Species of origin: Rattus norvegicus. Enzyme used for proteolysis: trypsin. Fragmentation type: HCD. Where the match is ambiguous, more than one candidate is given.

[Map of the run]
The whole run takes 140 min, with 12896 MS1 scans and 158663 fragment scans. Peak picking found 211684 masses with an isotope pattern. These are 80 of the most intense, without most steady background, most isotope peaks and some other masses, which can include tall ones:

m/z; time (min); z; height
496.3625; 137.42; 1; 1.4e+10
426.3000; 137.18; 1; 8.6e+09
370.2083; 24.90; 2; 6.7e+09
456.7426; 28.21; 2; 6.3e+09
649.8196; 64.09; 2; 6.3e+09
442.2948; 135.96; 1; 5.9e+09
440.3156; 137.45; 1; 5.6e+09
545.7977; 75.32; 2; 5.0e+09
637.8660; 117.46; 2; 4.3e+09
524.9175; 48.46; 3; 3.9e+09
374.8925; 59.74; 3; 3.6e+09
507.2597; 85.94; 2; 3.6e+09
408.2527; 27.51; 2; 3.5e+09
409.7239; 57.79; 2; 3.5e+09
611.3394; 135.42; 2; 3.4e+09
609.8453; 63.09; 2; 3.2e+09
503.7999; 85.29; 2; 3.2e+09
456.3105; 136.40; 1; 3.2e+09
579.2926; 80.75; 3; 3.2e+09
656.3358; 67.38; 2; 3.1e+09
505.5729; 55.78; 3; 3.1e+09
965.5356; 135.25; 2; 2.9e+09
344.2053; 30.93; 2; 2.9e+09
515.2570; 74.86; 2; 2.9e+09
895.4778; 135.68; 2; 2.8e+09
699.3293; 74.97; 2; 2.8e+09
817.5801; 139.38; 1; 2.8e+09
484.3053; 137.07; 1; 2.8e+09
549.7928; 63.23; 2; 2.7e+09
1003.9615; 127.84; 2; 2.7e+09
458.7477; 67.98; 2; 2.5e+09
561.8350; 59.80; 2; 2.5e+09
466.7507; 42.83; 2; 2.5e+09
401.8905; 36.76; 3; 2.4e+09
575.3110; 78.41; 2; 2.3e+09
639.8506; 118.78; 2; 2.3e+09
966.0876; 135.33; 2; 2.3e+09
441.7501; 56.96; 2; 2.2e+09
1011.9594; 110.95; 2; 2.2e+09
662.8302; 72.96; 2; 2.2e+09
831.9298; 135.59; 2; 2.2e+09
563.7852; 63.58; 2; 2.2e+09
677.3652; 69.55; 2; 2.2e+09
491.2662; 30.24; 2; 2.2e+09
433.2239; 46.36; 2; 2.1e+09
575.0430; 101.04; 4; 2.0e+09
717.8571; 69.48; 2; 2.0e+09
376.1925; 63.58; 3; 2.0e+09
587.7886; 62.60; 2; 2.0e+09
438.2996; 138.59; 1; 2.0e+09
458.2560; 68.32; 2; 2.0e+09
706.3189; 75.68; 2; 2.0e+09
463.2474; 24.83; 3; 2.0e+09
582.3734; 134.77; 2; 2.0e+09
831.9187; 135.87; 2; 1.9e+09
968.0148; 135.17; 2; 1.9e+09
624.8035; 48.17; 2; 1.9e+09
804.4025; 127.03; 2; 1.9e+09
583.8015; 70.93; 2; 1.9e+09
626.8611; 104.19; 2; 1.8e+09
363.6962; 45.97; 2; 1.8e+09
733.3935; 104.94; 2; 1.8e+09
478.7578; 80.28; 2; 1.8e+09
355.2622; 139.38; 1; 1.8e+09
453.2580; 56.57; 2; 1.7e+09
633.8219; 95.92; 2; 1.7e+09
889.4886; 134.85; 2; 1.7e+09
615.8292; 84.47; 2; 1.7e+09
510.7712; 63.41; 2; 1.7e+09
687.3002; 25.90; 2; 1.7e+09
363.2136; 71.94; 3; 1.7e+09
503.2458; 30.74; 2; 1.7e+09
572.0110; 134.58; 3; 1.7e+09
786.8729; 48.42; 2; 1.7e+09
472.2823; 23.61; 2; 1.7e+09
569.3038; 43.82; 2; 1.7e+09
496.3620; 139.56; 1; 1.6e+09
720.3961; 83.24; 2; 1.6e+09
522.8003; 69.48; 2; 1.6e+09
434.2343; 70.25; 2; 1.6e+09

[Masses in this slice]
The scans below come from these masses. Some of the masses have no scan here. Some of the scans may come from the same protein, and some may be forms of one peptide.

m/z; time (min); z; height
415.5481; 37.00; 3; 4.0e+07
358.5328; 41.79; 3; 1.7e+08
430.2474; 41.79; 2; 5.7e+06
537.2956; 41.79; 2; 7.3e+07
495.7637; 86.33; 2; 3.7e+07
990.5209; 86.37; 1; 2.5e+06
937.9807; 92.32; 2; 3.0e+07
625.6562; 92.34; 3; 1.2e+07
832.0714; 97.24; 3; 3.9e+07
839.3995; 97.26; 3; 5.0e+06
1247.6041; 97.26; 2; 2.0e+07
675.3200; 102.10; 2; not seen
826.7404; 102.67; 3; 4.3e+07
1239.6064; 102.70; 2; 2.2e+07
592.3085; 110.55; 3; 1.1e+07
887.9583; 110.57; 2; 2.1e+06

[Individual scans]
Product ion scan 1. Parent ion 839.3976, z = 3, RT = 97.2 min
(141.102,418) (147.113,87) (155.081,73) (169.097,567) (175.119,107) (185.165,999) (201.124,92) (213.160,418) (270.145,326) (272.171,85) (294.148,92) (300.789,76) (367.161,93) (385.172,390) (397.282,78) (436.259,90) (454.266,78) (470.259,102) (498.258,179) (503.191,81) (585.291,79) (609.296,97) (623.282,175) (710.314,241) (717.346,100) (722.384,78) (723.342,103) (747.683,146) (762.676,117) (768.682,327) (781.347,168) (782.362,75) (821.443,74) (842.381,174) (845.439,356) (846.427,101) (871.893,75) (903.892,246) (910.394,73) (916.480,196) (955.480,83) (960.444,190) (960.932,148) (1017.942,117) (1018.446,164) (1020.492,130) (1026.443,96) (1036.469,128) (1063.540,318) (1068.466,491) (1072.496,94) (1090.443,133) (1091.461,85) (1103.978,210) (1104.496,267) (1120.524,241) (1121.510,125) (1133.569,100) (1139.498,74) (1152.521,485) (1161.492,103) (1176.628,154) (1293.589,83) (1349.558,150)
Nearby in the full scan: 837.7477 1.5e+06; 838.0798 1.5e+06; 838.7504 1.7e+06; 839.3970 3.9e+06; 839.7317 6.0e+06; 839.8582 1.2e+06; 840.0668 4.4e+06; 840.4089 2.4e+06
Peak identities:
| m/z | ion |
|---|---|
| 147.113 | y1 +K |
| 294.148 | y2 +M(+15.99) |
| 623.282 | y6 |
| 710.314 | y7 +S |
| 781.347 | y8 +A |
| 1090.443 | y11 +GTE(+21.98) |
| 1161.492 | y12 +A |
| 1349.558 | y14 +ST |
| 903.892 | y18 2+ |
| 960.444 | y19 2+ +L |
| 1017.942 | y20 2+ +D |
| 1068.466 | y21 2+ +T |
| 1103.978 | y22 2+ +A |
| 1152.521 | y23 2+ +P |
| 768.682 | y23 3+ |
| 213.160 | b2 +VI |
| 1026.443 | y11-CH4SO |
| 871.893 | y18-CH4SO 2+ |
| 1036.469 | y21-CH4SO 2+ |
| 1120.524 | y23-CH4SO 2+ |
| 185.165 | a2 |
| 270.145 | internal PAT |
| 385.172 | internal PATD |
| 498.258 | internal PATDL |
| 585.291 | internal PATDLS |
| 1018.446 | y20 2+ isotope |
Sequence: VIPATDLSEQISTAGTEASGTGNM(+15.99)K plus a sodium ion in place of a proton (+21.982 Da), site not determined, probability 90%
Protein: Glycogen phosphorylase, liver form (Pygl, P09811)

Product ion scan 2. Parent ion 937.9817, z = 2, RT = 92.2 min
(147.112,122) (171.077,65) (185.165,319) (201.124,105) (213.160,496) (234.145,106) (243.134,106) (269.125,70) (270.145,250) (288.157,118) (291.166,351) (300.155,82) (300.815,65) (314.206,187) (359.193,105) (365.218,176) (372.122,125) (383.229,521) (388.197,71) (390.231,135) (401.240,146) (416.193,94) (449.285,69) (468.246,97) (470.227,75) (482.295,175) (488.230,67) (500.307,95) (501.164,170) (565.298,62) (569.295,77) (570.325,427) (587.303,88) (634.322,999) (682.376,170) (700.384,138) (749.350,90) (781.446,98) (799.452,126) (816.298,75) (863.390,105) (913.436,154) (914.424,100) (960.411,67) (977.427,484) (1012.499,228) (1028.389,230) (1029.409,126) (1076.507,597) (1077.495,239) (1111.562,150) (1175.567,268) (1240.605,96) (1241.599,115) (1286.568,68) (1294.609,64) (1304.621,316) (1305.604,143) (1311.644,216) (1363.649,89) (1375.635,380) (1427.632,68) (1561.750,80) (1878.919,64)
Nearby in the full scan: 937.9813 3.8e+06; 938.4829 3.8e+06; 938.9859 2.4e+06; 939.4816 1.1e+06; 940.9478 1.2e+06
Peak identities:
| m/z | ion |
|---|---|
| 147.112 | y1 +K |
| 234.145 | y2 +S |
| 291.166 | y3 +G |
| 390.231 | y4 +V |
| 634.322 | y6 +PM(+15.99) |
| 749.350 | y7 +D |
| 863.390 | y8 +N |
| 977.427 | y9 +N |
| 1076.507 | y10 +V |
| 1175.567 | y11 +V |
| 1304.621 | y12 +E |
| 1375.635 | y13 +A |
| 1561.750 | y15 +SV |
| 213.160 | b2 +LV |
| 314.206 | b3 +T |
| 401.240 | b4 +S |
| 500.307 | b5 +V |
| 700.384 | b7 +AE |
| 799.452 | b8 +V |
| 570.325 | y6-CH4SO |
| 913.436 | y9-CH4SO |
| 960.411 | y9-NH3 |
| 1012.499 | y10-CH4SO |
| 1311.644 | y13-CH4SO |
| 383.229 | b4-H2O |
| 482.295 | b5-H2O |
| 682.376 | b7-H2O |
| 781.446 | b8-H2O |
| 185.165 | a2 |
| 201.124 | internal VT |
| 270.145 | internal VTS-H2O |
| 288.157 | internal VTS |
| 300.155 | internal VAE |
| 359.193 | internal TSVA |
Sequence: LVTSVAEVVNNDPM(+15.99)VGSK, probability 99%
Protein: Glycogen phosphorylase, liver form (Pygl, P09811)

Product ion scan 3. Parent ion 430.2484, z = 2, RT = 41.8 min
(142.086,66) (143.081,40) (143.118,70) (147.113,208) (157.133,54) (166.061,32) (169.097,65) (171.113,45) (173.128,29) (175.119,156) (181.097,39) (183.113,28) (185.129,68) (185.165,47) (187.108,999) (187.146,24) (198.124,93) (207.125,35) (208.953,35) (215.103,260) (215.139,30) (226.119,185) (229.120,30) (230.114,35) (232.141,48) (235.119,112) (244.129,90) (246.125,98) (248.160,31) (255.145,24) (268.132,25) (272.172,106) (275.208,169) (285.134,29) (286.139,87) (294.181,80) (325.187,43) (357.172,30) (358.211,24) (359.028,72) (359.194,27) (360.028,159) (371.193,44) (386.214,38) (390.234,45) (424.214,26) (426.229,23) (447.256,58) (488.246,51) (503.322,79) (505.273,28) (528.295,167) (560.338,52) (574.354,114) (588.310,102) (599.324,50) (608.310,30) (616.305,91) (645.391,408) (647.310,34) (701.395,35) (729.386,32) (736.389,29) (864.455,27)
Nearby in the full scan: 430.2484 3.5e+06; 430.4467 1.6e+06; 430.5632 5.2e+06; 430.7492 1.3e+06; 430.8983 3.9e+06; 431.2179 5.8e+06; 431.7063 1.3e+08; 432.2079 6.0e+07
Peak identities:
| m/z | ion |
|---|---|
| 147.113 | y1 +K |
| 275.208 | y2 +K |
| 390.234 | y3 +D |
| 503.322 | y4 +L |
| 574.354 | y5 +A |
| 645.391 | y6 +A |
| 215.103 | b2 +DV |
| 286.139 | b3 +A |
| 357.172 | b4 +A |
| 268.132 | b3-H2O |
| 187.108 | a2 |
| 143.081 | internal AA |
| 143.118 | internal VA-CO |
| 157.133 | internal AL-CO |
| 171.113 | internal VA |
| 185.129 | internal AL |
| 229.120 | internal LD |
| 244.129 | internal DK |
| 371.193 | internal AALD |
Sequence: DVAALDKK, probability 99%
Protein: Glycogen phosphorylase, liver form (Pygl, P09811)

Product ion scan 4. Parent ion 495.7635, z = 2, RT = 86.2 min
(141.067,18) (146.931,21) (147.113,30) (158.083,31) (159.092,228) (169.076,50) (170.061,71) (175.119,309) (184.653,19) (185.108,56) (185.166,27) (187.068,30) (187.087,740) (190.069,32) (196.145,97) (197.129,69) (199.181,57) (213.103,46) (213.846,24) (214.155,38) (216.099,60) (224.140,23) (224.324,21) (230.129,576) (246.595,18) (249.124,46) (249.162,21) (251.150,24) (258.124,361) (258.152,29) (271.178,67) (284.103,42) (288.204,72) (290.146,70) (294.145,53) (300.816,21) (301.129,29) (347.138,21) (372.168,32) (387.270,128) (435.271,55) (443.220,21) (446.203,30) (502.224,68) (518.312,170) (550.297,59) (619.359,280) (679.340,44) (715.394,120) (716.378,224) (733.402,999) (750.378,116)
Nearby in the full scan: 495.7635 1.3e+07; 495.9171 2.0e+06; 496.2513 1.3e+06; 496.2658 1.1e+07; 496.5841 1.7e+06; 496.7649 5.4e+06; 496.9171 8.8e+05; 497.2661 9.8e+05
Peak identities:
| m/z | ion |
|---|---|
| 175.119 | y1 +R |
| 288.204 | y2 +L |
| 387.270 | y3 +V |
| 518.312 | y4 +M |
| 619.359 | y5 +T |
| 733.402 | y6 +N |
| 258.124 | b2 +AW |
| 372.168 | b3 +N |
| 271.178 | y2-NH3 |
| 251.150 | y4-NH3 2+ |
| 715.394 | y6-H2O |
| 716.378 | y6-NH3 |
| 230.129 | a2 |
| 216.099 | internal NT |
| 301.129 | internal WN |
| 347.138 | internal NTM |
| 159.092 | immonium W |
Sequence: AWNTMVLR, probability 99%
Protein: Glycogen phosphorylase, liver form (Pygl, P09811)

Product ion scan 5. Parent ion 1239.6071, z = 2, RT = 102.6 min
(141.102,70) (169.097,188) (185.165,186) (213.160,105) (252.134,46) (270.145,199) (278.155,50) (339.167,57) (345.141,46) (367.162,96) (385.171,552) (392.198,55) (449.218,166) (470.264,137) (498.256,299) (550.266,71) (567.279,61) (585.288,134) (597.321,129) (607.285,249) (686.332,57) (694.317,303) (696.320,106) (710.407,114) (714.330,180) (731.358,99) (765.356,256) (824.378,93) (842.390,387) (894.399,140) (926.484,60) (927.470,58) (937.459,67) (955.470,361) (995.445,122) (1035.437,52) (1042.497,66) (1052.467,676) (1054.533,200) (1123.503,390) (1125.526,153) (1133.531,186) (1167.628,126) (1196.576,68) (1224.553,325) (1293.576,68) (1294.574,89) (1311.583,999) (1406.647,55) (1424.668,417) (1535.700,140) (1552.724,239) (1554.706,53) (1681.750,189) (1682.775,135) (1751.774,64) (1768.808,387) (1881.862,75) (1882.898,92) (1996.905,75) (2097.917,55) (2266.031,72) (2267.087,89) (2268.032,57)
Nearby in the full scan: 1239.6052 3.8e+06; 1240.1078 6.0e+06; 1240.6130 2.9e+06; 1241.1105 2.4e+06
Against scan 1, the neutral mass is about 37.97 Da lighter. Recurring here: scan 1's b2. Moved by the same mass, divided by the ion's charge: scan 1's y11 to 1052.467, y12 to 1123.503, y14 to 1311.583, y23 2+ to 1133.531.
Peak identities:
| m/z | ion |
|---|---|
| 278.155 | y2 +MK |
| 392.198 | y3 +N |
| 449.218 | y4 +G |
| 550.266 | y5 +T |
| 607.285 | y6 +G |
| 694.317 | y7 +S |
| 765.356 | y8 +A |
| 894.399 | y9 +E |
| 995.445 | y10 +T |
| 1052.467 | y11 +G |
| 1123.503 | y12 +A |
| 1224.553 | y13 +T |
| 1311.583 | y14 +S |
| 1424.668 | y15 +I |
| 1552.724 | y16 +Q |
| 1681.750 | y17 +E |
| 1768.808 | y18 +S |
| 1881.862 | y19 +L |
| 1996.905 | y20 +D |
| 2266.031 | y23 +PAT |
| 1133.531 | y23 2+ |
| 213.160 | b2 +VI |
| 597.321 | b6 |
| 710.407 | b7 +L |
| 926.484 | b9 +SE |
| 1054.533 | b10 +Q |
| 1167.628 | b11 +I |
| 1035.437 | y11-NH3 |
| 1293.576 | y14-H2O |
| 1406.647 | y15-H2O |
| 1535.700 | y16-NH3 |
| 1751.774 | y18-NH3 |
| 185.165 | a2 |
| 141.102 | internal PA-CO |
| 169.097 | internal PA |
| 252.134 | internal PAT-H2O |
| 270.145 | internal PAT |
| 345.141 | internal SEQ |
| 385.171 | internal PATD |
| 498.256 | internal PATDL |
| 585.288 | internal PATDLS |
| 1294.574 | y14-H2O isotope |
Sequence: VIPATDLSEQISTAGTEASGTGNMK, probability 99%
Protein: Glycogen phosphorylase, liver form (Pygl, P09811)

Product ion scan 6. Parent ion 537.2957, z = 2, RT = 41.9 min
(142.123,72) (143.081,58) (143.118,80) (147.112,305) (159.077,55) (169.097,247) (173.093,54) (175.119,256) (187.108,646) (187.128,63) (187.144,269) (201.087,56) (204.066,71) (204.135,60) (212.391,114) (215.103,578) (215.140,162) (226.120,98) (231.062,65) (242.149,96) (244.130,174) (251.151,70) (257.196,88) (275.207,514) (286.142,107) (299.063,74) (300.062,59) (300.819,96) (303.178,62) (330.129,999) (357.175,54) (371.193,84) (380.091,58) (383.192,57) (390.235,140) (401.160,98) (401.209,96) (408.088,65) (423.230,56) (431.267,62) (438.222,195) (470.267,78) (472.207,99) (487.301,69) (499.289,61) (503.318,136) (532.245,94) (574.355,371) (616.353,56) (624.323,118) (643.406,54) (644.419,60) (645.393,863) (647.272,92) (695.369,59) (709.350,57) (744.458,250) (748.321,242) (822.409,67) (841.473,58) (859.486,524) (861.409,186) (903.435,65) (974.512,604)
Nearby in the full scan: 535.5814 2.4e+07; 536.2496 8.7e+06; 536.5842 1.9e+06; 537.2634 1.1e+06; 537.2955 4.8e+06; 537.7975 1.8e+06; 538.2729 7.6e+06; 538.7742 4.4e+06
Against scan 3, the neutral mass is about 214.09 Da heavier. The two peak together, so the shorter may have broken off the longer in the ion source. Recurring here: scan 3's y1, y2, y3, y4, y5 and y6.
Peak identities:
| m/z | ion |
|---|---|
| 147.112 | y1 +K |
| 275.207 | y2 +K |
| 390.235 | y3 +D |
| 503.318 | y4 +L |
| 574.355 | y5 +A |
| 645.393 | y6 +A |
| 744.458 | y7 +V |
| 859.486 | y8 +D |
| 974.512 | y9 +D |
| 215.103 | b2 +VD |
| 330.129 | b3 +D |
| 257.196 | y2-H2O |
| 841.473 | y8-H2O |
| 187.108 | a2 |
| 143.081 | internal AA |
| 231.062 | internal DD |
| 242.149 | internal VAA |
| 244.130 | internal DK |
| 286.142 | internal DVA |
| 357.175 | internal DVAA |
| 371.193 | internal AALD |
Sequence: VDDVAALDKK, probability 99%
Protein: Glycogen phosphorylase, liver form (Pygl, P09811)

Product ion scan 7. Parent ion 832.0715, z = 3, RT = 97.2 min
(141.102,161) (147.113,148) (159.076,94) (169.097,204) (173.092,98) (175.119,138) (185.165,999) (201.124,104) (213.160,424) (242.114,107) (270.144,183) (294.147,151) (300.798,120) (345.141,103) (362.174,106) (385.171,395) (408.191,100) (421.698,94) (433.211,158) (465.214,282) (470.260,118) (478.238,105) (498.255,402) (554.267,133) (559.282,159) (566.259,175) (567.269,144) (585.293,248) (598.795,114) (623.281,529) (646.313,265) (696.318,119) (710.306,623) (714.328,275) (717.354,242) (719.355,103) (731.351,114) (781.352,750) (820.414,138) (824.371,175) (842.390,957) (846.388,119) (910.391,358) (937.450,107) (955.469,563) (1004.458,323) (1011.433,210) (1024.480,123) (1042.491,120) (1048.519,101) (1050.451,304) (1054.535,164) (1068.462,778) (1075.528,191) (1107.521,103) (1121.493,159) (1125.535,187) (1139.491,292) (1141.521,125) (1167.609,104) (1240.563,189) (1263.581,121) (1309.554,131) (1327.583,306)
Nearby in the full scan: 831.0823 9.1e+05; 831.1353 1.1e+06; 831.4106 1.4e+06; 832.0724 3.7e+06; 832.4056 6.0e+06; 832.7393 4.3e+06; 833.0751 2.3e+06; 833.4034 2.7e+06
Relative to scan 5, this peptide measures about 15.99 Da heavier. Recurring here: scan 5's b2, b10 and b11. Moved by the same mass: scan 5's y2 to 294.147, y3 to 408.191, y4 to 465.214, y5 to 566.259, y6 to 623.281.
Peak identities:
| m/z | ion |
|---|---|
| 147.113 | y1 +K |
| 294.147 | y2 +M(+15.99) |
| 408.191 | y3 +N |
| 465.214 | y4 +G |
| 566.259 | y5 +T |
| 623.281 | y6 +G |
| 710.306 | y7 +S |
| 781.352 | y8 +A |
| 910.391 | y9 +E |
| 1011.433 | y10 +T |
| 1068.462 | y11 +G |
| 1139.491 | y12 +A |
| 1240.563 | y13 +T |
| 1327.583 | y14 +S |
| 1141.521 | y23 2+ |
| 213.160 | b2 +VI |
| 1054.535 | b10 |
| 1167.609 | b11 +I |
| 559.282 | y6-CH4SO |
| 646.313 | y7-CH4SO |
| 717.354 | y8-CH4SO |
| 846.388 | y9-CH4SO |
| 1004.458 | y11-CH4SO |
| 1050.451 | y11-H2O |
| 1121.493 | y12-H2O |
| 1263.581 | y14-CH4SO |
| 1309.554 | y14-H2O |
| 185.165 | a2 |
| 141.102 | internal PA-CO |
| 159.076 | internal GT |
| 169.097 | internal PA |
| 173.092 | internal AT |
| 201.124 | internal LS |
| 270.144 | internal PAT |
| 345.141 | internal SEQ |
| 385.171 | internal PATD |
| 498.255 | internal PATDL |
Sequence: VIPATDLSEQISTAGTEASGTGNM(+15.99)K, probability 99%
Protein: Glycogen phosphorylase, liver form (Pygl, P09811)

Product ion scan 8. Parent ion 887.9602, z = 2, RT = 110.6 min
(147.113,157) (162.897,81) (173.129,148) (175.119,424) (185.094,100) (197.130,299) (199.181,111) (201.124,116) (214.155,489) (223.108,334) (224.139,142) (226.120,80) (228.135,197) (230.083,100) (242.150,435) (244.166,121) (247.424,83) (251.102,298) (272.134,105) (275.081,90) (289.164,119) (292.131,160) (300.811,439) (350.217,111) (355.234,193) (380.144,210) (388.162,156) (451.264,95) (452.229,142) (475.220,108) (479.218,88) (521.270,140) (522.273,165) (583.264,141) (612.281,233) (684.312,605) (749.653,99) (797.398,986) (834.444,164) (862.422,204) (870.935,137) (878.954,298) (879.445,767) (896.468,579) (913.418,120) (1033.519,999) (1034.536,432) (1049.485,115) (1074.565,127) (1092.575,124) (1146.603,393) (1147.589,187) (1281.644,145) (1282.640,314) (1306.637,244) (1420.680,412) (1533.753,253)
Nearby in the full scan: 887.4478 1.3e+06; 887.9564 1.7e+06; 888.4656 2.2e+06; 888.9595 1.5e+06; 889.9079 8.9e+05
Peak identities:
| m/z | ion |
|---|---|
| 175.119 | y1 +R |
| 289.164 | y2 +N |
| 452.229 | y3 +Y |
| 583.264 | y4 +M |
| 684.312 | y5 +T |
| 797.398 | y6 +I |
| 896.468 | y7 +V |
| 1033.519 | y8 +H |
| 1146.603 | y9 +L |
| 1306.637 | y10 +C(+57.02) |
| 1420.680 | y11 +N |
| 1533.753 | y12 +L |
| 242.150 | b2 +QL |
| 355.234 | b3 +L |
| 879.445 | b7 |
| 272.134 | y2-NH3 |
| 224.139 | b2-H2O |
| 451.264 | b4-H2O |
| 612.281 | b5-NH3 |
| 862.422 | b7-NH3 |
| 1074.565 | b9-NH3 |
| 214.155 | a2 |
| 878.954 | precursor-H2O 2+ |
| 228.135 | internal LN |
| 275.081 | internal NC(+57.02) |
| 350.217 | internal LHV |
| 388.162 | internal LNC(+57.02) |
Sequence: QLLNC(+57.02)LHVITMYNR, probability 99%
Protein: Glycogen phosphorylase, liver form (Pygl, P09811)

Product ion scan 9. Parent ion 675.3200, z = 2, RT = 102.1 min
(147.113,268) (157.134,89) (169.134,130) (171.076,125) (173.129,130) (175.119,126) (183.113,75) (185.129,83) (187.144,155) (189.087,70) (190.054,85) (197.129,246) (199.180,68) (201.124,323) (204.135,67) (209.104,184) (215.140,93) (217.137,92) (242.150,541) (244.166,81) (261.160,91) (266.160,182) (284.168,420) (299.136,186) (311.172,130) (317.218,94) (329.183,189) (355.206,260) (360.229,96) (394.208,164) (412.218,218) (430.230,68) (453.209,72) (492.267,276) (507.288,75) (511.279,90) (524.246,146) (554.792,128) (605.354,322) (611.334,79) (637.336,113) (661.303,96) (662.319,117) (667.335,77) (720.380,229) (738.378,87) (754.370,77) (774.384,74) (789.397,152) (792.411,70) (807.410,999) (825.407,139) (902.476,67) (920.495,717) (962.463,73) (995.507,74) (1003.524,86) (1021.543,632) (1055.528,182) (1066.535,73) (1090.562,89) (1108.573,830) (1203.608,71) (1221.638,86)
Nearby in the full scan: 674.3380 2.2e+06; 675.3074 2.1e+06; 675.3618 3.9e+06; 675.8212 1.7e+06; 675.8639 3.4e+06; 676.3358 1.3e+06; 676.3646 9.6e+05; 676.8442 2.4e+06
Peak identities: no assignments
Sequence: no confident match

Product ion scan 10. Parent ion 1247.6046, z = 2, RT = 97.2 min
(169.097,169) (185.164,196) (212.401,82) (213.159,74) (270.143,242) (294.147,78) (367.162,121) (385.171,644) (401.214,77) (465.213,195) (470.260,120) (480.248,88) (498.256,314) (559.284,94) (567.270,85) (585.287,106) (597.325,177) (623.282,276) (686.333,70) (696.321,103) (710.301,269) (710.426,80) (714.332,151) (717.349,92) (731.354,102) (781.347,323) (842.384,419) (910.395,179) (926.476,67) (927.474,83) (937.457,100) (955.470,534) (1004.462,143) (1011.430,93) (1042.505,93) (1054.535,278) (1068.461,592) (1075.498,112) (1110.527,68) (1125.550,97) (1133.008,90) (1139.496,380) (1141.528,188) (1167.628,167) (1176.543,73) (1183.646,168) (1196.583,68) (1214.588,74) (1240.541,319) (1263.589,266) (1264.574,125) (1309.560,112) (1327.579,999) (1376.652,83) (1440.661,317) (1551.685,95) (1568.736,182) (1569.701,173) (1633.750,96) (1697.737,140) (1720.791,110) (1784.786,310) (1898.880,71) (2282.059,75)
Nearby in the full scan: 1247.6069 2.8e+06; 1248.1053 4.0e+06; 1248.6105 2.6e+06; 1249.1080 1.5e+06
Same neutral mass as scan 7, in a different charge state and at about the same time. The peaks in common include scan 7's y8, y9, y10, y11, y12, y13, y14 and y23 2+.
Peak identities:
| m/z | ion |
|---|---|
| 294.147 | y2 +M(+15.99)K |
| 465.213 | y4 +GN |
| 623.282 | y6 +GT |
| 710.301 | y7 +S |
| 781.347 | y8 +A |
| 910.395 | y9 +E |
| 1011.430 | y10 +T |
| 1068.461 | y11 +G |
| 1139.496 | y12 +A |
| 1240.541 | y13 +T |
| 1327.579 | y14 +S |
| 1440.661 | y15 +I |
| 1568.736 | y16 +Q |
| 1697.737 | y17 +E |
| 1784.786 | y18 +S |
| 2282.059 | y23 |
| 1141.528 | y23 2+ |
| 213.159 | b2 +VI |
| 597.325 | b6 |
| 926.476 | b9 +LSE |
| 1054.535 | b10 +Q |
| 1167.628 | b11 +I |
| 401.214 | y4-CH4SO |
| 559.284 | y6-CH4SO |
| 717.349 | y8-CH4SO |
| 1004.462 | y11-CH4SO |
| 1075.498 | y12-CH4SO |
| 1176.543 | y13-CH4SO |
| 1309.560 | y14-H2O |
| 1551.685 | y16-NH3 |
| 1720.791 | y18-CH4SO |
| 1133.008 | y23-NH3 2+ |
| 185.164 | a2 |
| 169.097 | internal PA |
| 270.143 | internal PAT |
| 385.171 | internal PATD |
| 498.256 | internal PATDL |
| 585.287 | internal PATDLS |
Sequence: VIPATDLSEQISTAGTEASGTGNM(+15.99)K, probability 99%
Protein: Glycogen phosphorylase, liver form (Pygl, P09811)

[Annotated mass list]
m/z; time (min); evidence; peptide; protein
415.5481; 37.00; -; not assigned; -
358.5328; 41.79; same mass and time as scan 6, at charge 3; VDDVAALDKK; Pygl
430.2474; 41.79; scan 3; DVAALDKK; Pygl
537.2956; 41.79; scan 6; VDDVAALDKK; Pygl
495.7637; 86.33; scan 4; AWNTMVLR; Pygl
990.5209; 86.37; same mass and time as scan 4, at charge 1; AWNTMVLR; Pygl
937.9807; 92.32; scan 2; LVTSVAEVVNNDPM(+15.99)VGSK; Pygl
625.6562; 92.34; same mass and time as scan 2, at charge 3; LVTSVAEVVNNDPM(+15.99)VGSK; Pygl
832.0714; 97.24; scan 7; VIPATDLSEQISTAGTEASGTGNM(+15.99)K; Pygl
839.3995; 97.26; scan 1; VIPATDLSEQISTAGTEASGTGNM(+15.99)K with a sodium ion in place of a proton (+21.982 Da) (unlocalised); Pygl
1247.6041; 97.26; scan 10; VIPATDLSEQISTAGTEASGTGNM(+15.99)K; Pygl
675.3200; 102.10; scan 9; not assigned; -
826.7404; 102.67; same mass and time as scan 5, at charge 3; VIPATDLSEQISTAGTEASGTGNMK; Pygl
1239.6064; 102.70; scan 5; VIPATDLSEQISTAGTEASGTGNMK; Pygl
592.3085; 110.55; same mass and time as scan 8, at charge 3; QLLNC(+57.02)LHVITMYNR; Pygl
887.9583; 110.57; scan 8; QLLNC(+57.02)LHVITMYNR; Pygl

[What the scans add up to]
- Scans 1, 2, 3, 4, 5, 6, 7, 8 and 10: 6 peptides of Glycogen phosphorylase, liver form (Pygl, P09811). These scans cover residues 577-590, 623-640, 657-681, 716-725 and 797-804 of its 850 residues.